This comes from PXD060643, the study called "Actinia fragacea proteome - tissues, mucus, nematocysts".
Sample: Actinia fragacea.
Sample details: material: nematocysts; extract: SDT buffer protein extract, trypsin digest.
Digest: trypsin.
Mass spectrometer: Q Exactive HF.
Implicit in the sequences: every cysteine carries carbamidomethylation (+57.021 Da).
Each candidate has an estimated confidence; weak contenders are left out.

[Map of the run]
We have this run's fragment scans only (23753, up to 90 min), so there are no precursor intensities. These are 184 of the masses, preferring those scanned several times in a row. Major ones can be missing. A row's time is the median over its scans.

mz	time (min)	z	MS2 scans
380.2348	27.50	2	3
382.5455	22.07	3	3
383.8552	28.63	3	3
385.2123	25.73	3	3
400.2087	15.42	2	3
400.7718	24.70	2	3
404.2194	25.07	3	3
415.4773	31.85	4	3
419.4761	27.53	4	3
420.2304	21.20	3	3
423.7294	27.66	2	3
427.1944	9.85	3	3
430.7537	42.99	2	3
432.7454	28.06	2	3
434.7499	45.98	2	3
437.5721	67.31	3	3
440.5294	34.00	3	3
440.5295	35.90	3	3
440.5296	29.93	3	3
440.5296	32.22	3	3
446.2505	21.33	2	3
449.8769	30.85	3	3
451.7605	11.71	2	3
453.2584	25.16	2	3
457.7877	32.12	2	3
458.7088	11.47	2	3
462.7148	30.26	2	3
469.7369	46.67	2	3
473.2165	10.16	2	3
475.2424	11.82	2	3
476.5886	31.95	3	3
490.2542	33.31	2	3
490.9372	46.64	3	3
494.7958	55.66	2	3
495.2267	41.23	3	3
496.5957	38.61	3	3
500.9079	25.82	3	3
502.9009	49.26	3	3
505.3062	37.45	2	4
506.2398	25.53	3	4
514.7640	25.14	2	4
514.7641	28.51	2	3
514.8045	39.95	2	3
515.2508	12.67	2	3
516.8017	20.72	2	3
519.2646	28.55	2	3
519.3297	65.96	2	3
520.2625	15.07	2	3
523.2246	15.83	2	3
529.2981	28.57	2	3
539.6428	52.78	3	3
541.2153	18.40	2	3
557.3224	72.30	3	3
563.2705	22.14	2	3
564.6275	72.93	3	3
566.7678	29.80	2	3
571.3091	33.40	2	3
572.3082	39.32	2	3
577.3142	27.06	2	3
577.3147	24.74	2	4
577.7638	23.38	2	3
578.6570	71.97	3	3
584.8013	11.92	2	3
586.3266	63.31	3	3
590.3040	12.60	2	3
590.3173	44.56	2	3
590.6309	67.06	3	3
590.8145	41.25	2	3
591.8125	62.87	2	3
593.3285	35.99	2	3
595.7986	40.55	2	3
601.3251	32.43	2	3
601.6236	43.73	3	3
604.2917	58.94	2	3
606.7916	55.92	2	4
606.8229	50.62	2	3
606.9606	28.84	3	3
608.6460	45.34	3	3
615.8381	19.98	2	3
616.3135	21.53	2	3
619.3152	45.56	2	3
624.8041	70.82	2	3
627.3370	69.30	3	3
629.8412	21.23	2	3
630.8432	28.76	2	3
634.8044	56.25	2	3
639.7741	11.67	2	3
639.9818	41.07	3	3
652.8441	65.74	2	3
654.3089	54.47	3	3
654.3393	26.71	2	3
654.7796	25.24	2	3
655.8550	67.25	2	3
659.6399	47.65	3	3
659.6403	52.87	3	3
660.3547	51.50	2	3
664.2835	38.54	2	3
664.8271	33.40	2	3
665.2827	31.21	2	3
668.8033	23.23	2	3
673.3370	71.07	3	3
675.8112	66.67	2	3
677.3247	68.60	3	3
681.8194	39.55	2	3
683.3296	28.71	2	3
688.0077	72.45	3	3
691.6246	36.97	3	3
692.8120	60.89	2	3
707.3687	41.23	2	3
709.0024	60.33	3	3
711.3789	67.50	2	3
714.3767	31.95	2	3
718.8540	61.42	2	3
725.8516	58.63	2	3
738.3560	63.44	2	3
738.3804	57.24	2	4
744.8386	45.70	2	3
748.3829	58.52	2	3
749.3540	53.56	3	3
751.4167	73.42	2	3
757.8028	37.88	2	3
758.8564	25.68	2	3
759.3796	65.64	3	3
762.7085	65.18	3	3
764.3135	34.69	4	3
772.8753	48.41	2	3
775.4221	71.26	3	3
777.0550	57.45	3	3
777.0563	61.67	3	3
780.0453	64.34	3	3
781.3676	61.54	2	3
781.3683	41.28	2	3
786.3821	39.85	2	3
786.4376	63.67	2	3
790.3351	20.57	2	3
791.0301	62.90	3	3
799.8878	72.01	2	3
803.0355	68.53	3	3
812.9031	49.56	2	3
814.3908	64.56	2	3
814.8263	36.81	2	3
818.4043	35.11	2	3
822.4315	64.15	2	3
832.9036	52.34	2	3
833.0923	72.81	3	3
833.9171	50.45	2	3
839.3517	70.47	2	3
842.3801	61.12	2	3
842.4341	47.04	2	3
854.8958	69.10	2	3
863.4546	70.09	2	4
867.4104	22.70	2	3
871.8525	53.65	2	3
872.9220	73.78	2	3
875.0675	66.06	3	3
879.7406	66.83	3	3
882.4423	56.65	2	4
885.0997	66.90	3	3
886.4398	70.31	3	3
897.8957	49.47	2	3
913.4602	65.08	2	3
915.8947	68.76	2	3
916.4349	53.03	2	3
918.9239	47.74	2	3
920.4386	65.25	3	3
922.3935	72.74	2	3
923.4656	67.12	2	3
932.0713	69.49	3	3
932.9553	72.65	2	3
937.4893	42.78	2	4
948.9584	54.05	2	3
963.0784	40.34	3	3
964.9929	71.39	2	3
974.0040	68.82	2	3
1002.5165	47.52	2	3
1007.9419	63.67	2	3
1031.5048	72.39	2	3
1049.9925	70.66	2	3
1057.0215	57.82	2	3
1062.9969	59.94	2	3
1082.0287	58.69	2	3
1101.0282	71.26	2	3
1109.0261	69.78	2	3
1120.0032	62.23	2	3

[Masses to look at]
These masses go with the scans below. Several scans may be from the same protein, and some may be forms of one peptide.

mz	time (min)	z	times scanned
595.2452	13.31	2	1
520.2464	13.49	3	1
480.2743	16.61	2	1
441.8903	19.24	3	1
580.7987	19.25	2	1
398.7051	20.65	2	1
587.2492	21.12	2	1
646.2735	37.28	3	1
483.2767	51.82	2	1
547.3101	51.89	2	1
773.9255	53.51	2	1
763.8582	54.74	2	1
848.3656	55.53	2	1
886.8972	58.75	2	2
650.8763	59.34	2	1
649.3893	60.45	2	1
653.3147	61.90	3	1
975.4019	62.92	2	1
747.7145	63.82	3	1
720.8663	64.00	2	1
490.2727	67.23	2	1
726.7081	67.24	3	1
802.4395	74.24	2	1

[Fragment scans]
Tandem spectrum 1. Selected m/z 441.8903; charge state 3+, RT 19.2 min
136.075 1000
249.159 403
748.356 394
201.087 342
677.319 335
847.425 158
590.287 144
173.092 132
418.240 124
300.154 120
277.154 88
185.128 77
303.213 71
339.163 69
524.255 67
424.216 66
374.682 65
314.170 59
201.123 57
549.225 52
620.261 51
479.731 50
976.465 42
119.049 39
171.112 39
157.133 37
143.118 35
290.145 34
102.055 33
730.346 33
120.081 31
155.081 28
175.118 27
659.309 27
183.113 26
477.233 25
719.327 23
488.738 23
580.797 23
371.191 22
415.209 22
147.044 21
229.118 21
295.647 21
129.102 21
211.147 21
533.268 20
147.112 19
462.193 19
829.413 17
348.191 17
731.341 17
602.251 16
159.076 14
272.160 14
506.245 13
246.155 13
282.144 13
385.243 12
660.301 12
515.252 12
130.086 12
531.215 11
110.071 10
Fragment assignments:
| m/z | ion |
|---|---|
| 136.075 | imm(Y) |
| 249.159 | a2 |
| 748.356 | y7 |
| 201.087 | int AE |
| 677.319 | y6 |
| 847.425 | y8 |
| 590.287 | y5 |
| 173.092 | int AE-CO |
| 418.240 | y3 |
| 300.154 | int AEV |
| 277.154 | b2 |
| 185.128 | int LA |
| 303.213 | y2 |
| 339.163 | y6++ |
| 524.255 | y10++ |
| 424.216 | y8++ |
| 374.682 | y7++ |
| 314.170 | int LAE |
| 201.123 | int EV-CO |
| 479.731 | y9-H2O++ |
| 976.465 | y9 |
| 171.112 | int VA |
| 157.133 | int LA-CO |
| 143.118 | int VA-CO |
| 102.055 | imm(E) |
| 730.346 | y7-H2O |
| 659.309 | y6-H2O |
| 477.233 | b4 |
| 488.738 | y9++ |
| 580.797 | y11++ |
| 371.191 | int AEVA |
| 415.209 | y8-H2O++ |
| 229.118 | int EV |
| 295.647 | y5++ |
| 129.102 | y1-H2O |
| 533.268 | y4 |
| 147.112 | y1 |
| 829.413 | y8-H2O |
| 348.191 | b3 |
| 159.076 | int AS |
| 282.144 | int AEV-H2O |
| 515.252 | y4-H2O |
| 130.086 | y1-NH3 |
Likeliest peptide: YLAEVASGDDRK
Estimated confidence: high
Protein: 14-3-3-like protein 2 (LOC116286467, A0A6P8H7Y1, Actinia tenebrosa)

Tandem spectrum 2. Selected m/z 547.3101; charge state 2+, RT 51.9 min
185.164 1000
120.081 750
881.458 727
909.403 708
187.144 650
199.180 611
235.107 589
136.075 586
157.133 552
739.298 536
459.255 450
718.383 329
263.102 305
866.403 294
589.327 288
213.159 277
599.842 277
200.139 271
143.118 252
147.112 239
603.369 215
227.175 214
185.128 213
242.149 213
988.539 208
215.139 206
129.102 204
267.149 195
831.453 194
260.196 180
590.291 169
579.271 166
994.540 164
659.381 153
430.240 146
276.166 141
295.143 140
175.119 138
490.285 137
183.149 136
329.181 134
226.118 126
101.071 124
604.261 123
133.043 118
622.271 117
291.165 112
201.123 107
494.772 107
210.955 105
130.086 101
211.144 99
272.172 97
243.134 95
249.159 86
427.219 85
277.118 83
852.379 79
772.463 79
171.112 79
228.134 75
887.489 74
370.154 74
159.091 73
Fragment assignments:
| m/z | ion |
|---|---|
| 185.164 | a2 |
| 881.458 | y7 |
| 136.075 | imm(Y) |
| 213.159 | b2 |
| 147.112 | y1 |
| 603.369 | y5 |
| 129.102 | y1-H2O |
| 260.196 | y2 |
| 994.540 | y8 |
| 490.285 | y4 |
| 130.086 | y1-NH3 |
Likeliest peptide: VLYDITEIK
Estimated confidence: high
Protein: Uncharacterized protein LOC116303762 (LOC116303762, A0A6P8ISL7, Actinia tenebrosa)

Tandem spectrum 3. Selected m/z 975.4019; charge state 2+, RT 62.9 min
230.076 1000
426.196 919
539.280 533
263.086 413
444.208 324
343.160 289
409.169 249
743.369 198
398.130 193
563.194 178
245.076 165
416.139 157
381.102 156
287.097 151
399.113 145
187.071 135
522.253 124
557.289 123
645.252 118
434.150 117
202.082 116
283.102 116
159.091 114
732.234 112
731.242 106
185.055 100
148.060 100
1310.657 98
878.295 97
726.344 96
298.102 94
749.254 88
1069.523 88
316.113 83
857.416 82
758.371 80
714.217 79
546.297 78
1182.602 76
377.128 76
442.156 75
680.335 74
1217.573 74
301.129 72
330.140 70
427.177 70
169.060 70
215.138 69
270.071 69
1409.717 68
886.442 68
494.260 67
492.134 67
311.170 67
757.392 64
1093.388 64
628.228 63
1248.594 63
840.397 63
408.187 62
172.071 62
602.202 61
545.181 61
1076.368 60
Fragment assignments:
| m/z | ion |
|---|---|
| 230.076 | b2 |
| 426.196 | b4-H2O |
| 539.280 | b5-H2O |
| 263.086 | y2 |
| 444.208 | b4 |
| 343.160 | b3 |
| 743.369 | b6 |
| 563.194 | y5 |
| 245.076 | y2-H2O |
| 416.139 | y4-H2O |
| 287.097 | int GND |
| 187.071 | int EG |
| 557.289 | b5 |
| 434.150 | y4 |
| 202.082 | a2 |
| 159.091 | imm(W) |
| 732.234 | y7-NH3 |
| 731.242 | y7-H2O |
| 148.060 | y1 |
| 878.295 | y8 |
| 726.344 | b6-NH3 |
| 298.102 | int EGE-H2O |
| 749.254 | y7 |
| 316.113 | int EGE |
| 857.416 | b7 |
| 377.128 | y3 |
| 301.129 | int WN |
| 330.140 | int NSQ |
| 427.177 | b4-NH3 |
| 169.060 | int EG-H2O |
| 215.138 | int LT |
| 1093.388 | y10 |
| 172.071 | int GN |
| 545.181 | y5-H2O |
| 1076.368 | y10-NH3 |
Likeliest peptide: DNLTLWNSQEGEEGNDE
Estimated confidence: high
Protein: 14-3-3-like protein 2 (LOC116286467, A0A6P8H7Y1, Actinia tenebrosa)

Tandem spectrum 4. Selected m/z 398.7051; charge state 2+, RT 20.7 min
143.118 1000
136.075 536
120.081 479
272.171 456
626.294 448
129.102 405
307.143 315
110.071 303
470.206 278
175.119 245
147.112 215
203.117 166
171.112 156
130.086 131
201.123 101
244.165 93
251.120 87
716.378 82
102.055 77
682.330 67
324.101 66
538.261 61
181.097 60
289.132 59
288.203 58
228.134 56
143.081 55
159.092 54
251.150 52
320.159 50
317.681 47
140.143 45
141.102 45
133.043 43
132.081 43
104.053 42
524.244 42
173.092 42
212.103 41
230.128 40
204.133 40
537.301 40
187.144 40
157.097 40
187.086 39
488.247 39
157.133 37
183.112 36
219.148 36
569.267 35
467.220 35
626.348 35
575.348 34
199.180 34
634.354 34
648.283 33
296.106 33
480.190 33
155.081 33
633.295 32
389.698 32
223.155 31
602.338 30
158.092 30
Fragment assignments:
| m/z | ion |
|---|---|
| 143.118 | a2 |
| 136.075 | imm(Y) |
| 626.294 | y5 |
| 129.102 | y1-H2O |
| 307.143 | y2 |
| 470.206 | y3 |
| 147.112 | y1 |
| 171.112 | b2 |
| 130.086 | y1-NH3 |
| 324.101 | int YC |
| 289.132 | y2-H2O |
| 228.134 | b3 |
| 320.159 | int GVY |
| 133.043 | imm(C(cam)) |
| 157.097 | int GV |
| 296.106 | int YC-CO |
| 480.190 | int GVYC |
| 389.698 | p-H2O++ |
Likeliest peptide: GIGVYCK
Estimated confidence: medium
Protein: Uncharacterized protein LOC116303762 (LOC116303762, A0A6P8ISL7, Actinia tenebrosa), if the peptide is right

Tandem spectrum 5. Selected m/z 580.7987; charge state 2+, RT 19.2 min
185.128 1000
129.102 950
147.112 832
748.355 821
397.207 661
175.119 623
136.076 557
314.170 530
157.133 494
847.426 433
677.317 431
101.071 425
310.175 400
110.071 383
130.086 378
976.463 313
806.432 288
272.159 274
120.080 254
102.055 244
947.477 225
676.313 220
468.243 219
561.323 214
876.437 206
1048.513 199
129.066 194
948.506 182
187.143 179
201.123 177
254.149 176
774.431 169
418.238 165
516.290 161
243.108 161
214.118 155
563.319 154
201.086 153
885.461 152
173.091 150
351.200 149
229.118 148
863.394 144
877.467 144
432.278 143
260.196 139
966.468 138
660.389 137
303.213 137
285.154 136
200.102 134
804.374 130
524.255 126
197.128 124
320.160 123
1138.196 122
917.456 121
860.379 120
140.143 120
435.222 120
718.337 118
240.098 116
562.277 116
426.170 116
Compared with scan 1, this peptide measures about 163.07 Da lighter. Shared peaks include that scan's y1, y2, y3, y6, y7, y8, y9 and y10++. Moved by the same mass: scan 1's b3 to 185.128 (b2 here), b4 to 314.170 (b3 here).
Fragment assignments:
| m/z | ion |
|---|---|
| 185.128 | b2 |
| 129.102 | y1-H2O |
| 147.112 | y1 |
| 748.355 | y7 |
| 314.170 | b3 |
| 157.133 | a2 |
| 847.426 | y8 |
| 677.317 | y6 |
| 130.086 | y1-NH3 |
| 976.463 | y9 |
| 102.055 | imm(E) |
| 418.238 | y3 |
| 303.213 | y2 |
| 524.255 | y10++ |
Likeliest peptide: LAEVASGDDRK
Estimated confidence: high
Protein: 14-3-3-like protein 2 (LOC116286467, A0A6P8H7Y1, Actinia tenebrosa)

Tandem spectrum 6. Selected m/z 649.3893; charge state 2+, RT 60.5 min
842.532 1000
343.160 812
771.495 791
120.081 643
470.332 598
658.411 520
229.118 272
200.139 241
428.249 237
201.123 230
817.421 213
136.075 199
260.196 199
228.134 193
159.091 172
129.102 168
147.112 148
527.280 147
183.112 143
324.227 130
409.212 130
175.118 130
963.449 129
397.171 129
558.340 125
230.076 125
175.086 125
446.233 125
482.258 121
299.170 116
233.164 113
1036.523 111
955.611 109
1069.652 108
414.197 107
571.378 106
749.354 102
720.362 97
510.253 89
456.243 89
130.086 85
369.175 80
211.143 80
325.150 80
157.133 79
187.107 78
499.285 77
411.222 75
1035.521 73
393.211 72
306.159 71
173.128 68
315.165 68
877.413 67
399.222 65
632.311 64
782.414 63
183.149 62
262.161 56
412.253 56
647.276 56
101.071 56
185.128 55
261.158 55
Fragment assignments:
| m/z | ion |
|---|---|
| 842.532 | y8 |
| 343.160 | b3 |
| 771.495 | y7 |
| 470.332 | y4 |
| 658.411 | y6 |
| 229.118 | b2 |
| 200.139 | int NL-CO |
| 428.249 | a4 |
| 201.123 | a2 |
| 260.196 | y2 |
| 228.134 | int NL |
| 129.102 | y1-H2O |
| 147.112 | y1 |
| 527.280 | b5 |
| 324.227 | int PIL |
| 230.076 | int DN |
| 299.170 | int NLA |
| 955.611 | y9 |
| 1069.652 | y10 |
| 414.197 | int DNLA |
| 571.378 | y5 |
| 510.253 | b5-NH3 |
| 456.243 | b4 |
| 130.086 | y1-NH3 |
| 211.143 | int PI |
| 325.150 | b3-H2O |
| 157.133 | int LA-CO |
| 499.285 | a5 |
| 315.165 | a3 |
| 399.222 | int ISTP |
| 183.149 | int PI-CO |
| 412.253 | int NLAI |
| 185.128 | int LA |
Likeliest peptide: LDNLAISTPILK
Estimated confidence: high
Protein: Uncharacterized protein LOC116303762 (LOC116303762, A0A6P8ISL7, Actinia tenebrosa)

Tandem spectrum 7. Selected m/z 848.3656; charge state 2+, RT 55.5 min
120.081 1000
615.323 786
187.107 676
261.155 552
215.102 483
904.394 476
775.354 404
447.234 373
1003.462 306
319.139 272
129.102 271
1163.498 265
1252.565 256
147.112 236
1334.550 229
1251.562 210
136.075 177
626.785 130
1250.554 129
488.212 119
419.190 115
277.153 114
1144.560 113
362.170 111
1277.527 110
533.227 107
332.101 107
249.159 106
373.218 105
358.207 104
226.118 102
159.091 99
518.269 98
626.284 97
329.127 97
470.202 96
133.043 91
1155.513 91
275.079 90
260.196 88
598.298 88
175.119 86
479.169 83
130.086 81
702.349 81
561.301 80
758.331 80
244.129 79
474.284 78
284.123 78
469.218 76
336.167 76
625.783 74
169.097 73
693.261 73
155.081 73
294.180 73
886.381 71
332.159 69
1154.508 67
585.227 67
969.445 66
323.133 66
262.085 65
Fragment assignments:
| m/z | ion |
|---|---|
| 120.081 | imm(F) |
| 615.323 | y5 |
| 187.107 | a2 |
| 261.155 | y2 |
| 215.102 | b2 |
| 904.394 | y7 |
| 775.354 | y6 |
| 447.234 | y3 |
| 1003.462 | y8 |
| 319.139 | int FGN |
| 129.102 | y1-H2O |
| 1163.498 | y9 |
| 147.112 | y1 |
| 1334.550 | y11 |
| 419.190 | b4 |
| 362.170 | b3 |
| 1277.527 | y10 |
| 332.101 | int GNC |
| 159.091 | imm(W) |
| 518.269 | y4 |
| 329.127 | int CPA |
| 133.043 | imm(C(cam)) |
| 275.079 | int NC |
| 598.298 | y5-NH3 |
| 479.169 | int FGNC |
| 130.086 | y1-NH3 |
| 758.331 | y6-NH3 |
| 244.129 | y2-NH3 |
| 469.218 | int PAWN |
| 169.097 | int PA |
| 693.261 | b6 |
| 886.381 | y7-H2O |
Likeliest peptide: DVFGNCVECPAWNK
Estimated confidence: high
Protein: Uncharacterized protein LOC116303762 (LOC116303762, A0A6P8ISL7, Actinia tenebrosa)

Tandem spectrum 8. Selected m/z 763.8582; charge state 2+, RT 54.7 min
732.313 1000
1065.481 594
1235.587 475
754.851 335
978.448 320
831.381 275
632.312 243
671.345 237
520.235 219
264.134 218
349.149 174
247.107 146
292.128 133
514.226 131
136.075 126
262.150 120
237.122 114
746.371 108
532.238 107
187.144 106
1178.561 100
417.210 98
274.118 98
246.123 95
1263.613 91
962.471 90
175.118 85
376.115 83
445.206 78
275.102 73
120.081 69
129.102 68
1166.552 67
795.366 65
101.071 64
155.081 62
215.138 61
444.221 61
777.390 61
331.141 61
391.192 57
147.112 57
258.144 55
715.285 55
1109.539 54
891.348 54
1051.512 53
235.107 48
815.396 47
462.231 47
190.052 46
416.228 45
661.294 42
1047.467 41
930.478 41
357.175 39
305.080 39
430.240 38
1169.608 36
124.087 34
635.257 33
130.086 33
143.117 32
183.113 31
Fragment assignments:
| m/z | ion |
|---|---|
| 732.313 | y6 |
| 1065.481 | y9 |
| 1235.587 | y11 |
| 754.851 | p-H2O++ |
| 978.448 | y8 |
| 831.381 | y7 |
| 520.235 | y4 |
| 264.134 | a2 |
| 349.149 | b3 |
| 292.128 | b2 |
| 136.075 | imm(Y) |
| 262.150 | y2 |
| 532.238 | b5-NH3 |
| 1178.561 | y10 |
| 274.118 | b2-H2O |
| 175.118 | y1 |
| 445.206 | b4-NH3 |
| 275.102 | b2-NH3 |
| 120.081 | imm(F) |
| 101.071 | a1 |
| 444.221 | b4-H2O |
| 777.390 | b7-H2O |
| 331.141 | b3-H2O |
| 391.192 | y3 |
| 258.144 | int GLS |
| 715.285 | y6-NH3 |
| 235.107 | int SF |
| 462.231 | b4 |
| 1047.467 | y9-H2O |
| 635.257 | y5 |
Likeliest peptide: QYGLSFVPDEESR
Estimated confidence: high
Protein: Uncharacterized protein LOC116303762 (LOC116303762, A0A6P8ISL7, Actinia tenebrosa)

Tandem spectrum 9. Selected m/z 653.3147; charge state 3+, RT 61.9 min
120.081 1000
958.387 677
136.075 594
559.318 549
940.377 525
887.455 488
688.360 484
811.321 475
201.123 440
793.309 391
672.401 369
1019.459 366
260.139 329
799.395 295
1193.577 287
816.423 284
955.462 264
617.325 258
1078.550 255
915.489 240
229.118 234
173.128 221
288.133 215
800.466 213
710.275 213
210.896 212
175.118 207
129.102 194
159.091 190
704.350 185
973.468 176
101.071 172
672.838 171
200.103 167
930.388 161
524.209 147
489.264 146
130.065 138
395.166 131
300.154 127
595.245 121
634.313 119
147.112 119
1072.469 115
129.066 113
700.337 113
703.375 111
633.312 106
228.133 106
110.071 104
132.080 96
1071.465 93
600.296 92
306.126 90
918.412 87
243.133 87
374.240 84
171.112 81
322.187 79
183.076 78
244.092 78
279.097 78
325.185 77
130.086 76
Fragment assignments:
| m/z | ion |
|---|---|
| 120.081 | imm(F) |
| 958.387 | b9 |
| 940.377 | b9-H2O |
| 887.455 | y8 |
| 688.360 | y6 |
| 811.321 | b8 |
| 793.309 | b8-H2O |
| 799.395 | y7-NH3 |
| 816.423 | y7 |
| 617.325 | y5 |
| 710.275 | b7 |
| 129.102 | y1-H2O |
| 101.071 | imm(Q) |
| 200.103 | int AQ |
| 930.388 | a9 |
| 524.209 | b5 |
| 489.264 | y4 |
| 395.166 | b4 |
| 595.245 | b6 |
| 147.112 | y1 |
| 1072.469 | b10 13C |
| 228.133 | int NL |
| 110.071 | imm(H) |
| 1071.465 | b10 |
| 600.296 | y5-NH3 |
| 374.240 | y3 |
| 244.092 | int QD |
| 130.086 | y1-NH3 |
Likeliest peptide: DAAHEADTFIAQAQDNLK
Estimated confidence: high
Protein: Uncharacterized protein LOC116303762 (LOC116303762, A0A6P8ISL7, Actinia tenebrosa)
Likely also present: IDYDQIGDVLR (2+), giving y1 175.118, b2 229.118, y5 559.318, y6 672.401, y7 800.466, y8 915.489, b9 1019.459, y9 1078.550, y10 1193.577

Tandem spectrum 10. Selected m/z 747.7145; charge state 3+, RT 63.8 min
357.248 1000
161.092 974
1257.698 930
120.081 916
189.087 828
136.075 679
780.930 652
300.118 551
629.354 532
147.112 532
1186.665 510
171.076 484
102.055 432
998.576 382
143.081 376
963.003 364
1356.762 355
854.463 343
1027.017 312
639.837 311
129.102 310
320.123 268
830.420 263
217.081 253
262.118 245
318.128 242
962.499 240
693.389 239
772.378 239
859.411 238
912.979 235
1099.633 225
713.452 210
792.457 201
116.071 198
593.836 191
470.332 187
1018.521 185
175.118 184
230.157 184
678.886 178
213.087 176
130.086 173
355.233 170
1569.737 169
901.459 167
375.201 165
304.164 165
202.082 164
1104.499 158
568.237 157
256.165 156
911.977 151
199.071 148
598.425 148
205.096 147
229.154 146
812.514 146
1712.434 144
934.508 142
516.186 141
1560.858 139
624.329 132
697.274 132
Fragment assignments:
| m/z | ion |
|---|---|
| 357.248 | y3 |
| 161.092 | a2 |
| 1257.698 | y12 |
| 120.081 | imm(F) |
| 189.087 | b2 |
| 780.930 | y15++ |
| 300.118 | b3-H2O |
| 629.354 | y12++ |
| 147.112 | y1 |
| 1186.665 | y11 |
| 171.076 | b2-H2O |
| 102.055 | imm(E) |
| 998.576 | y9 |
| 963.003 | y18++ 13C |
| 1356.762 | y13 |
| 854.463 | y16++ |
| 1027.017 | y19++ |
| 129.102 | y1-H2O |
| 320.123 | int DFG |
| 217.081 | int SE |
| 318.128 | b3 |
| 962.499 | y18++ |
| 1099.633 | y10 |
| 713.452 | y6 |
| 593.836 | y11++ |
| 470.332 | y4 |
| 1018.521 | y19-NH3++ |
| 678.886 | y13++ |
| 130.086 | y1-NH3 |
| 375.201 | int GFVA |
| 304.164 | int GFV |
| 911.977 | y17++ |
| 199.071 | int SE-H2O |
| 598.425 | y5 |
| 205.096 | int FG |
| 812.514 | y7 |
| 516.186 | b5-H2O |
| 1560.858 | y15 |
Likeliest peptide: TSETDFGFVASTGEVDKLPLK
Estimated confidence: high
Protein: Uncharacterized protein LOC116303762 (LOC116303762, A0A6P8ISL7, Actinia tenebrosa)

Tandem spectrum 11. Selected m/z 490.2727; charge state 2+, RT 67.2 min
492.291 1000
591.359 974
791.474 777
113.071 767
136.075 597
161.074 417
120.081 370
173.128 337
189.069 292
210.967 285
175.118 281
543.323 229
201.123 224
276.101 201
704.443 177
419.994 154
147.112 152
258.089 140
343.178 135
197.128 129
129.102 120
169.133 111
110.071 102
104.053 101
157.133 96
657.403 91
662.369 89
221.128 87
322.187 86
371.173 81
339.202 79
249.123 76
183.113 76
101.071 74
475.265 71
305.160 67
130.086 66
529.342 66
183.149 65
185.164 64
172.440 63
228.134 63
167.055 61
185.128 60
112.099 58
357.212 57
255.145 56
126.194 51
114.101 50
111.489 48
Fragment assignments:
| m/z | ion |
|---|---|
| 492.291 | y4 |
| 591.359 | y5 |
| 791.474 | y7 |
| 161.074 | a2 |
| 120.081 | imm(F) |
| 173.128 | int SL-CO |
| 189.069 | b2 |
| 175.118 | y1 |
| 201.123 | int SL |
| 276.101 | b3 |
| 704.443 | y6 |
| 258.089 | b3-H2O |
| 104.053 | imm(M) |
| 322.187 | y2 |
| 371.173 | b4-H2O |
| 183.113 | int SL-H2O |
| 475.265 | y4-NH3 |
| 305.160 | y2-NH3 |
| 357.212 | int SLVG |
Likeliest peptide: GMSLVGLFR
Estimated confidence: high
Protein: Uncharacterized protein LOC116303762 (LOC116303762, A0A6P8ISL7, Actinia tenebrosa)

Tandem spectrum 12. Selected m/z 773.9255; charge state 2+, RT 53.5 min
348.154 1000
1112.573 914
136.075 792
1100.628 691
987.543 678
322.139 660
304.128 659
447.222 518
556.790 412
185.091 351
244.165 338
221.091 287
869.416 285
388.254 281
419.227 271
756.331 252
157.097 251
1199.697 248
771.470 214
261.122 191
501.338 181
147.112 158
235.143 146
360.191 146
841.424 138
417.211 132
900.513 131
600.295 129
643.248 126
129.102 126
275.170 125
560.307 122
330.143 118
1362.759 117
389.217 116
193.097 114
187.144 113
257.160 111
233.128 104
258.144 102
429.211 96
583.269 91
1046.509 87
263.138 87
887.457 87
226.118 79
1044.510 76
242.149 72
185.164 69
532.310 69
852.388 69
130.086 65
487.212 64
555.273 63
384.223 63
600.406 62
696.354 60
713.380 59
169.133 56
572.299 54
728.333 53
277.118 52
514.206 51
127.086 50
Fragment assignments:
| m/z | ion |
|---|---|
| 348.154 | b3 |
| 136.075 | imm(Y) |
| 1100.628 | y10 |
| 987.543 | y9 |
| 447.222 | b4 |
| 185.091 | b2 |
| 388.254 | y3 |
| 419.227 | a4 |
| 157.097 | a2 |
| 1199.697 | y11 |
| 771.470 | y7 |
| 261.122 | int PY |
| 501.338 | y4 |
| 147.112 | y1 |
| 235.143 | int YV-CO |
| 360.191 | int PYV |
| 900.513 | y8 |
| 129.102 | y1-H2O |
| 275.170 | y2 |
| 560.307 | b5 |
| 330.143 | b3-H2O |
| 1362.759 | y12 |
| 257.160 | y2-H2O |
| 233.128 | int PY-CO |
| 258.144 | y2-NH3 |
| 429.211 | b4-H2O |
| 1046.509 | b10 |
| 263.138 | int YV |
| 242.149 | int LQ |
| 532.310 | a5 |
| 130.086 | y1-NH3 |
| 384.223 | int GNVI |
| 600.406 | y5 |
Likeliest peptide: SPYVISEGNVILQK
Estimated confidence: high
Protein: Uncharacterized protein LOC116303762 (LOC116303762, A0A6P8ISL7, Actinia tenebrosa)

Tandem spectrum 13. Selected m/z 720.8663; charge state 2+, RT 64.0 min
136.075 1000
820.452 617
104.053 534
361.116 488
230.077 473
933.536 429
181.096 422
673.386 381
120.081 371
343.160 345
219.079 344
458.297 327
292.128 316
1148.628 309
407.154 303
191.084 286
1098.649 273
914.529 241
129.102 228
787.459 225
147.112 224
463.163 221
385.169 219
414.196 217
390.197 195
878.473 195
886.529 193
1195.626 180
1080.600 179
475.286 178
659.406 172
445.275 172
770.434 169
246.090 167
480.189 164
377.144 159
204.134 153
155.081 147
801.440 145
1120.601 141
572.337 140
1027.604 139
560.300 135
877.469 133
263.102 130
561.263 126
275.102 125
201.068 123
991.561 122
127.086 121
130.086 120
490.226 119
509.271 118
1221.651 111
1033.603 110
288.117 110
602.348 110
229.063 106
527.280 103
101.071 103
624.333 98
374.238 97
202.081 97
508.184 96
Fragment assignments:
| m/z | ion |
|---|---|
| 820.452 | y7 |
| 104.053 | imm(M) |
| 361.116 | b3 |
| 933.536 | y8 |
| 673.386 | y6 |
| 120.081 | imm(F) |
| 458.297 | y4 |
| 129.102 | y1-H2O |
| 147.112 | y1 |
| 414.196 | int TNPT |
| 1195.626 | y10 |
| 1080.600 | y9 |
| 246.090 | b2 |
| 480.189 | a4 |
| 377.144 | int NDF |
| 572.337 | y5 |
| 130.086 | y1-NH3 |
| 490.226 | int NDFL |
| 509.271 | int FLFT |
| 229.063 | b2-NH3 |
| 508.184 | b4 |
Likeliest peptide: MNDFLFTNPTIK
Estimated confidence: high
Protein: Uncharacterized protein LOC116303762 (LOC116303762, A0A6P8ISL7, Actinia tenebrosa)
Likely also present: YQDFVQALTQVK (2+), giving b2 292.128, y3 374.238, b3 407.154, y4 475.286, y6 659.406, y7 787.459, y8 886.529, y9 1033.603, y10 1148.628

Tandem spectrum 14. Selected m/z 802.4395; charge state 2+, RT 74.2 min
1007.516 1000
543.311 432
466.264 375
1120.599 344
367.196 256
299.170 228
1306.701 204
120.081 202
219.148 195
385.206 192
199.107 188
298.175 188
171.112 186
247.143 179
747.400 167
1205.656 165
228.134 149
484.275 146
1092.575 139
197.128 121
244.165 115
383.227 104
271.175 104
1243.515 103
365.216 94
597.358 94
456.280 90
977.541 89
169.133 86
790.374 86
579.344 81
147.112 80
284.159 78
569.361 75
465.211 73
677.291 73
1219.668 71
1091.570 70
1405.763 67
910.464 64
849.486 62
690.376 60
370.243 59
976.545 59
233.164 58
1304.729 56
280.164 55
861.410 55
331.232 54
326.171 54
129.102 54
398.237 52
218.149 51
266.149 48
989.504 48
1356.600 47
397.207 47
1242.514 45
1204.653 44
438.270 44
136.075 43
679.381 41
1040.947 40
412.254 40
Fragment assignments:
| m/z | ion |
|---|---|
| 1007.516 | y9 |
| 543.311 | y5 |
| 466.264 | b5-H2O |
| 1120.599 | y10 |
| 367.196 | b4-H2O |
| 1306.701 | y12 |
| 120.081 | imm(F) |
| 385.206 | b4 |
| 199.107 | b2 |
| 298.175 | b3 |
| 171.112 | a2 |
| 747.400 | y7 |
| 484.275 | b5 |
| 197.128 | int PV |
| 383.227 | int PVSV |
| 597.358 | b6 |
| 456.280 | a5 |
| 169.133 | int PV-CO |
| 579.344 | b6-H2O |
| 147.112 | y1 |
| 284.159 | int PVS |
| 569.361 | a6 |
| 465.211 | int PYGF |
| 677.291 | int PYGFPD |
| 1219.668 | y11 |
| 1405.763 | y13 |
| 910.464 | y8 |
| 690.376 | y6 |
| 280.164 | b3-H2O |
| 331.232 | y3 |
| 326.171 | int PDL |
| 129.102 | y1-H2O |
| 218.149 | y2 |
| 266.149 | int PVS-H2O |
| 989.504 | y9-H2O |
| 397.207 | int PDLA |
| 136.075 | imm(Y) |
Likeliest peptide: TPVSVLPYGFPDLAK
Estimated confidence: high
Protein: Uncharacterized protein LOC116303762 (LOC116303762, A0A6P8ISL7, Actinia tenebrosa)

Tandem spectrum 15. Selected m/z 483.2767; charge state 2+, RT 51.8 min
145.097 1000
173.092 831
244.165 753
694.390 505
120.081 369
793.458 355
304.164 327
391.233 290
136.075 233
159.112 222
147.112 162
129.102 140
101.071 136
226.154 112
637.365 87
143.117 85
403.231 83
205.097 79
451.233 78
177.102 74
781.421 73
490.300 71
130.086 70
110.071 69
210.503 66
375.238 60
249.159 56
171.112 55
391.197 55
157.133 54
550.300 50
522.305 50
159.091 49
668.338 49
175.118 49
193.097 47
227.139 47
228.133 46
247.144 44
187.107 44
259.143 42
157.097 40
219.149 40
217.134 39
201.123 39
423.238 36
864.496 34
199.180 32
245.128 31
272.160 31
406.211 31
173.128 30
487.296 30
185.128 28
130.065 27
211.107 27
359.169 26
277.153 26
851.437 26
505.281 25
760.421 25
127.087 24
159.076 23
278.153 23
Fragment assignments:
| m/z | ion |
|---|---|
| 145.097 | a2 |
| 173.092 | b2 |
| 244.165 | y2 |
| 694.390 | y6 |
| 120.081 | imm(F) |
| 793.458 | y7 |
| 304.164 | int VGF |
| 391.233 | y3 |
| 147.112 | y1 |
| 129.102 | y1-H2O |
| 226.154 | y2-H2O |
| 637.365 | y5 |
| 143.117 | int AV-CO |
| 403.231 | int VGFV |
| 205.097 | int GF |
| 451.233 | int GFVF |
| 177.102 | int GF-CO |
| 490.300 | y4 |
| 130.086 | y1-NH3 |
| 171.112 | int AV |
| 227.139 | y2-NH3 |
| 228.133 | int AVG |
| 247.144 | int FV |
| 157.097 | int VG |
| 219.149 | int FV-CO |
| 217.134 | int FP-CO |
| 864.496 | y8 |
| 245.128 | int FP |
| 272.160 | b3 |
Likeliest peptide: TAVGFVFPK
Estimated confidence: high
Protein: Uncharacterized protein LOC116303762 (LOC116303762, A0A6P8ISL7, Actinia tenebrosa)

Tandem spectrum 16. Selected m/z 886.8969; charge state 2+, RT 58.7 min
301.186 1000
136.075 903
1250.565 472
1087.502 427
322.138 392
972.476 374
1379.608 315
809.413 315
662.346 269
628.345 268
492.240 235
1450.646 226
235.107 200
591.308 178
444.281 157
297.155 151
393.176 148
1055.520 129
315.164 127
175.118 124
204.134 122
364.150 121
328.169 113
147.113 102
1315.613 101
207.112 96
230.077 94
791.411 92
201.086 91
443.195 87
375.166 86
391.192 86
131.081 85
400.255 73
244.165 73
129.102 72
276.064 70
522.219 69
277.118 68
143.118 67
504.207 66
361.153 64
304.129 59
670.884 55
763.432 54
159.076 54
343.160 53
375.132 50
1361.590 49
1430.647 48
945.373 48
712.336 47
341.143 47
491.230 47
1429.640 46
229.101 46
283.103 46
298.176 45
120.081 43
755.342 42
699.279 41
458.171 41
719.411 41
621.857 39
Fragment assignments: nothing assigned
Likeliest peptide: no confident match

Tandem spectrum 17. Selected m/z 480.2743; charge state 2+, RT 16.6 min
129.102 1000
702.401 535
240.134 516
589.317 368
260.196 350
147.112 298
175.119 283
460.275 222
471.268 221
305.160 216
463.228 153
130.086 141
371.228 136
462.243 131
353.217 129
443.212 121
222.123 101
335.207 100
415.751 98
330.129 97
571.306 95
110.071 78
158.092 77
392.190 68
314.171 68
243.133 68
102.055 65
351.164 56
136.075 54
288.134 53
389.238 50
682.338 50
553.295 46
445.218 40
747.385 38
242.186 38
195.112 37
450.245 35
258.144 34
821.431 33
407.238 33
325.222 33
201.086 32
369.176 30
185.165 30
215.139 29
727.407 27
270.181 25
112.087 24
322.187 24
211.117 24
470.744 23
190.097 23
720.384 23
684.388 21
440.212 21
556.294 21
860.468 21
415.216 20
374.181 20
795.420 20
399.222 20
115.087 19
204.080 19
Fragment assignments:
| m/z | ion |
|---|---|
| 129.102 | y1-H2O |
| 702.401 | y6 |
| 240.134 | b2-H2O |
| 589.317 | y5 |
| 260.196 | y2 |
| 147.112 | y1 |
| 460.275 | y4 |
| 471.268 | p-H2O++ |
| 130.086 | y1-NH3 |
| 371.228 | b3 |
| 353.217 | b3-H2O |
| 443.212 | int IEAE |
| 415.751 | y7++ |
| 330.129 | int EAE |
| 571.306 | b5 |
| 314.171 | int IEA |
| 243.133 | int IE |
| 102.055 | a1 |
| 389.238 | y3 |
| 682.338 | b6-H2O |
| 553.295 | b5-H2O |
| 242.186 | y2-H2O |
| 258.144 | b2 |
| 407.238 | y7-NH3++ |
| 201.086 | int EA |
| 215.139 | int IE-CO |
| 684.388 | y6-H2O |
| 795.420 | b7-H2O |
Likeliest peptide: EKIEAELK
Estimated confidence: high
Protein: 14-3-3-like protein 2 (LOC116286467, A0A6P8H7Y1, Actinia tenebrosa)

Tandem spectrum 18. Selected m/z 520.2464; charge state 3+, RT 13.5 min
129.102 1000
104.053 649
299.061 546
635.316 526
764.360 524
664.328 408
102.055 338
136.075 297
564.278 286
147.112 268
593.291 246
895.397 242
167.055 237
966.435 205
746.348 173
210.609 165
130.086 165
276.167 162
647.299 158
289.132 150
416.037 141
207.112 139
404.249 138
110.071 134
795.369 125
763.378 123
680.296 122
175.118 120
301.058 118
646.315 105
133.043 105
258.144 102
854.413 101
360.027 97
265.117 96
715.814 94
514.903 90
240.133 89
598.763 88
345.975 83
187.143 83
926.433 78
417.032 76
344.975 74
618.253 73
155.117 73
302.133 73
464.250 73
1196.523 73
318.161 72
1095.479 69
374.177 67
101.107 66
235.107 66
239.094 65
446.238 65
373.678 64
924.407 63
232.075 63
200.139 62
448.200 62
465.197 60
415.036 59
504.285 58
Fragment assignments:
| m/z | ion |
|---|---|
| 129.102 | y1-H2O |
| 104.053 | imm(M) |
| 635.316 | y5 |
| 764.360 | y6 |
| 664.328 | b6 |
| 102.055 | imm(E) |
| 136.075 | imm(Y) |
| 564.278 | y4 |
| 147.112 | y1 |
| 593.291 | b5 |
| 895.397 | y7 |
| 966.435 | y8 |
| 746.348 | y6-H2O |
| 130.086 | y1-NH3 |
| 647.299 | b6-NH3 |
| 289.132 | int CK |
| 207.112 | int AY-CO |
| 404.249 | y3 |
| 795.369 | b7 |
| 680.296 | y11++ |
| 646.315 | b6-H2O |
| 133.043 | imm(C(cam)) |
| 258.144 | y2-H2O |
| 265.117 | int YT |
| 715.814 | y12++ |
| 598.763 | y10++ |
| 302.133 | int TEA |
| 464.250 | b4 |
| 1196.523 | y10 |
| 318.161 | y5++ |
| 1095.479 | y9 |
| 101.107 | a1 |
| 235.107 | int AY |
| 446.238 | b4-H2O |
| 373.678 | y6-H2O++ |
| 924.407 | b8 |
| 232.075 | int AC |
| 200.139 | b2 |
| 448.200 | y7++ |
| 465.197 | int AYTE |
Likeliest peptide: KAYTEAMEACKD[Methyl]K
Estimated confidence: fairly high
Protein: 14-3-3-like protein 2 (LOC116286467, A0A6P8H7Y1, Actinia tenebrosa)

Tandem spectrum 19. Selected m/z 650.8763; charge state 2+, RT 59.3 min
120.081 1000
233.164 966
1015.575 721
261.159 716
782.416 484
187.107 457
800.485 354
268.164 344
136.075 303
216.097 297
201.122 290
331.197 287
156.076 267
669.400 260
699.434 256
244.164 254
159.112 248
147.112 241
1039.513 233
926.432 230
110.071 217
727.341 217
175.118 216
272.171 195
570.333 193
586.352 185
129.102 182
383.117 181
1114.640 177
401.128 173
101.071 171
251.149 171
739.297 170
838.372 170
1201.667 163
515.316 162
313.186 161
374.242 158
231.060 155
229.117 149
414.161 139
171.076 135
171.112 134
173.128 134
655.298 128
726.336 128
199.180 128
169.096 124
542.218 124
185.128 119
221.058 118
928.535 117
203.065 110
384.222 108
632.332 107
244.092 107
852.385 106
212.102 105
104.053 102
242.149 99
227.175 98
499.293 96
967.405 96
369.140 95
Fragment assignments:
| m/z | ion |
|---|---|
| 1015.575 | y10 |
| 187.107 | b2 |
| 800.485 | y8 |
| 268.164 | b3-H2O |
| 331.197 | y3 |
| 699.434 | y7 |
| 244.164 | y2 |
| 159.112 | a2 |
| 147.112 | y1 |
| 586.352 | y6 |
| 129.102 | y1-H2O |
| 1114.640 | y11 |
| 101.071 | imm(Q) |
| 1201.667 | y12 |
| 515.316 | y5 |
| 313.186 | y3-H2O |
| 169.096 | b2-H2O |
| 928.535 | y9 |
Likeliest peptide: VSVSQTLAALSPK
Estimated confidence: high
Protein: Uncharacterized protein LOC116303762 (LOC116303762, A0A6P8ISL7, Actinia tenebrosa)
Likely also present: LFLAQALQEEH (2+), giving y1 156.076, b2 261.159, b3 374.242, y3 414.161, y4 542.218, y5 655.298, y6 726.336

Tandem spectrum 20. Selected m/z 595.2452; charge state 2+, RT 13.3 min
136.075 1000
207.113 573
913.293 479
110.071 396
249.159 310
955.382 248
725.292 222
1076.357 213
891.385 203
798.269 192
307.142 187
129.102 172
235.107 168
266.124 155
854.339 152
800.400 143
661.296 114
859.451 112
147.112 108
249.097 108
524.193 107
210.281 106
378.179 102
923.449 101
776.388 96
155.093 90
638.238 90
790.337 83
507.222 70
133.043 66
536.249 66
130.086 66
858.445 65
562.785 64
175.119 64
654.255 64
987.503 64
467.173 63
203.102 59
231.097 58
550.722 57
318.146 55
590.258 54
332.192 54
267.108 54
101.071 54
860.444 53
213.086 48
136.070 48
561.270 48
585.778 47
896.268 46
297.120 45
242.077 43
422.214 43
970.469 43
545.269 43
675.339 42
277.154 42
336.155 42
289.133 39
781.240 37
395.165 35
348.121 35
Fragment assignments:
| m/z | ion |
|---|---|
| 136.075 | imm(Y) |
| 207.113 | a2 |
| 955.382 | y8 |
| 725.292 | y6 |
| 891.385 | y8-CH4SO |
| 307.142 | y2 |
| 129.102 | y1-H2O |
| 235.107 | b2 |
| 854.339 | y7 |
| 661.296 | y6-CH4SO |
| 147.112 | y1 |
| 378.179 | y3 |
| 790.337 | y7-CH4SO |
| 507.222 | y4 |
| 133.043 | imm(C(cam)) |
| 130.086 | y1-NH3 |
| 654.255 | y5 |
| 550.722 | y9-H2O++ |
| 318.146 | b3-H2O |
| 590.258 | y5-CH4SO |
| 336.155 | b3 |
| 289.133 | y2-H2O |
| 348.121 | int EAM[Oxidation] |
Likeliest peptide: AYTEAM[Oxidation]EACK
Estimated confidence: high
Protein: 14-3-3-like protein 2 (LOC116286467, A0A6P8H7Y1, Actinia tenebrosa)

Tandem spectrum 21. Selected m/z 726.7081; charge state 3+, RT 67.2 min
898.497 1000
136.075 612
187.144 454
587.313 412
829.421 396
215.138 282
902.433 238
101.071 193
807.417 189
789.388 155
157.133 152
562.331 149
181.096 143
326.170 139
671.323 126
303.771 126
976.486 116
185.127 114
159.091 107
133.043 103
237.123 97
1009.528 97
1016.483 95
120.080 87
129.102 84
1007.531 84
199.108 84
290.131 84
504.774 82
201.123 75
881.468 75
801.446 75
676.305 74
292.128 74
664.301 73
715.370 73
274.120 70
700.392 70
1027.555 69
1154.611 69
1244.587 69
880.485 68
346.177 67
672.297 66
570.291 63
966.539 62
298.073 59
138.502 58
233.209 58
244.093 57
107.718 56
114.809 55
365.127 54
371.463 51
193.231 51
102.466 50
Fragment assignments: nothing assigned
Likeliest peptide: no peptide assigned

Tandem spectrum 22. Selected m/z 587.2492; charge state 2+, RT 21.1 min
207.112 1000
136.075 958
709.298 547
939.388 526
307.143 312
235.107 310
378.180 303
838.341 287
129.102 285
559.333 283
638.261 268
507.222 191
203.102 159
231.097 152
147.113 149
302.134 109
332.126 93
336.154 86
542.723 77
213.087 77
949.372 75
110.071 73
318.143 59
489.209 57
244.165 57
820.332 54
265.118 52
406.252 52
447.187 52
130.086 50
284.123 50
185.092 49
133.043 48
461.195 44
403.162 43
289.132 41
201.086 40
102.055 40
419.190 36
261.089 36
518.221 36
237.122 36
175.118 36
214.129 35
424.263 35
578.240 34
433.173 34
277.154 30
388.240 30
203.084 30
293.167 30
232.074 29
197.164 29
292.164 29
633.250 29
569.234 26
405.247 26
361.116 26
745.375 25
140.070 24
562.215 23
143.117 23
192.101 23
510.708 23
Relative to scan 20, this peptide measures about 15.99 Da lighter. Shared peaks include scan 20's b2, b3, y1, y2, y3 and y4. Shifted by that mass: scan 20's y5 to 638.261, y6 to 709.298, y7 to 838.341, y8 to 939.388.
Fragment assignments:
| m/z | ion |
|---|---|
| 207.112 | a2 |
| 136.075 | imm(Y) |
| 709.298 | y6 |
| 939.388 | y8 |
| 307.143 | y2 |
| 235.107 | b2 |
| 378.180 | y3 |
| 838.341 | y7 |
| 129.102 | y1-H2O |
| 638.261 | y5 |
| 507.222 | y4 |
| 203.102 | int TE-CO |
| 231.097 | int TE |
| 147.113 | y1 |
| 302.134 | int TEA |
| 332.126 | int EAM |
| 336.154 | b3 |
| 542.723 | y9-H2O++ |
| 213.087 | int TE-H2O |
| 318.143 | b3-H2O |
| 489.209 | y4-H2O |
| 820.332 | y7-H2O |
| 265.118 | int YT |
| 447.187 | b4-H2O |
| 130.086 | y1-NH3 |
| 284.123 | int TEA-H2O |
| 133.043 | imm(C(cam)) |
| 461.195 | y8-H2O++ |
| 403.162 | int AMEA |
| 289.132 | y2-H2O |
| 201.086 | int EA |
| 102.055 | imm(E) |
| 261.089 | int ME |
| 518.221 | b5-H2O |
| 237.122 | int YT-CO |
| 578.240 | p-H2O++ |
| 433.173 | int TEAM |
| 203.084 | int AM |
| 232.074 | int AC |
| 361.116 | int EAC |
Likeliest peptide: AYTEAMEACK
Estimated confidence: high
Protein: 14-3-3-like protein 2 (LOC116286467, A0A6P8H7Y1, Actinia tenebrosa)

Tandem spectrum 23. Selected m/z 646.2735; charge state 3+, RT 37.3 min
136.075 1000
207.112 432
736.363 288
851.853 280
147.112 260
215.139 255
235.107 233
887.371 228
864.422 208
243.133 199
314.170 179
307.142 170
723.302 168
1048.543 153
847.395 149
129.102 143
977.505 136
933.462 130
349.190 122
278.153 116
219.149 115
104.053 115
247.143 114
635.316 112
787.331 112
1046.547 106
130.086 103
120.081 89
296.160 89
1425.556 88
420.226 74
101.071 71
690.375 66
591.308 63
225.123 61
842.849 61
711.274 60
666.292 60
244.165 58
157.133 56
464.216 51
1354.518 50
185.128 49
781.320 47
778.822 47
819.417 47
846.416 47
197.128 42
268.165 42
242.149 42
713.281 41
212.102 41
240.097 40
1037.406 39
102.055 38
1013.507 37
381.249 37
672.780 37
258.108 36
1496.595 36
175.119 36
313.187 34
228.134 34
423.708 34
Fragment assignments:
| m/z | ion |
|---|---|
| 136.075 | imm(Y) |
| 207.112 | a2 |
| 851.853 | y14++ |
| 147.112 | y1 |
| 235.107 | b2 |
| 887.371 | y15++ |
| 723.302 | y12++ |
| 129.102 | y1-H2O |
| 349.190 | y3 |
| 278.153 | y2 |
| 104.053 | imm(M) |
| 787.331 | y13++ |
| 130.086 | y1-NH3 |
| 101.071 | imm(Q) |
| 842.849 | y14-H2O++ |
| 666.292 | y6 |
| 464.216 | y4 |
| 781.320 | y7 |
| 778.822 | y13-NH3++ |
| 240.097 | int EQ-H2O |
| 102.055 | imm(E) |
| 672.780 | y11++ |
| 258.108 | int EQ |
Likeliest peptide: YAEQTERYDDMADAMK
Estimated confidence: high
Protein: 14-3-3-like protein 2 (LOC116286467, A0A6P8H7Y1, Actinia tenebrosa)

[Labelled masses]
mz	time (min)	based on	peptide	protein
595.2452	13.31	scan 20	AYTEAM[Oxidation]EACK	14-3-3-like protein 2 (A0A6P8H7Y1)
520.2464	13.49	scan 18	KAYTEAMEACKD[Methyl]K	14-3-3-like protein 2 (A0A6P8H7Y1)
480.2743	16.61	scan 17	EKIEAELK	14-3-3-like protein 2 (A0A6P8H7Y1)
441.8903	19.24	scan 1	YLAEVASGDDRK	14-3-3-like protein 2 (A0A6P8H7Y1)
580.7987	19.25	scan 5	LAEVASGDDRK	14-3-3-like protein 2 (A0A6P8H7Y1)
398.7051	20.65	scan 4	GIGVYCK (uncertain)	Uncharacterized protein LOC116303762 (A0A6P8ISL7), if the peptide is right
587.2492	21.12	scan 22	AYTEAMEACK	14-3-3-like protein 2 (A0A6P8H7Y1)
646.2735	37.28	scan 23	YAEQTERYDDMADAMK	14-3-3-like protein 2 (A0A6P8H7Y1)
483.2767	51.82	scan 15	TAVGFVFPK	Uncharacterized protein LOC116303762 (A0A6P8ISL7)
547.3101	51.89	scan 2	VLYDITEIK	Uncharacterized protein LOC116303762 (A0A6P8ISL7)
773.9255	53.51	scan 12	SPYVISEGNVILQK	Uncharacterized protein LOC116303762 (A0A6P8ISL7)
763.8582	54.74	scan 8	QYGLSFVPDEESR	Uncharacterized protein LOC116303762 (A0A6P8ISL7)
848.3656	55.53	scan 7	DVFGNCVECPAWNK	Uncharacterized protein LOC116303762 (A0A6P8ISL7)
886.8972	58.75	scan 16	unknown	-
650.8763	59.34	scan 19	VSVSQTLAALSPK	Uncharacterized protein LOC116303762 (A0A6P8ISL7)
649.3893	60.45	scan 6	LDNLAISTPILK	Uncharacterized protein LOC116303762 (A0A6P8ISL7)
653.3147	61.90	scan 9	DAAHEADTFIAQAQDNLK	Uncharacterized protein LOC116303762 (A0A6P8ISL7)
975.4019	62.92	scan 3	DNLTLWNSQEGEEGNDE	14-3-3-like protein 2 (A0A6P8H7Y1)
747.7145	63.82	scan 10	TSETDFGFVASTGEVDKLPLK	Uncharacterized protein LOC116303762 (A0A6P8ISL7)
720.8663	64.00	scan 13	MNDFLFTNPTIK	Uncharacterized protein LOC116303762 (A0A6P8ISL7)
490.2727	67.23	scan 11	GMSLVGLFR	Uncharacterized protein LOC116303762 (A0A6P8ISL7)
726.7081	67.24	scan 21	unknown	-
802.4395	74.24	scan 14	TPVSVLPYGFPDLAK	Uncharacterized protein LOC116303762 (A0A6P8ISL7)

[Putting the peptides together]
- Scans 1, 3, 5, 17, 18, 20, 22 and 23: 7 peptides of 14-3-3-like protein 2 (LOC116286467, A0A6P8H7Y1, Actinia tenebrosa). These scans cover residues 14-29, 86-93, 130-141, 149-161 and 226-242 of its 242 residues.
- Scans 2, 6, 7, 8, 9, 10, 11, 12, 13, 14, 15 and 19: 12 peptides of Uncharacterized protein LOC116303762 (LOC116303762, A0A6P8ISL7, Actinia tenebrosa). These scans cover residues 272-292, 348-375, 473-485, 493-504, 546-554, 607-615, 730-741, 867-880, 981-998, 1065-1078 and 1509-1517 of its 1525 residues. Scan 4 may belong here too.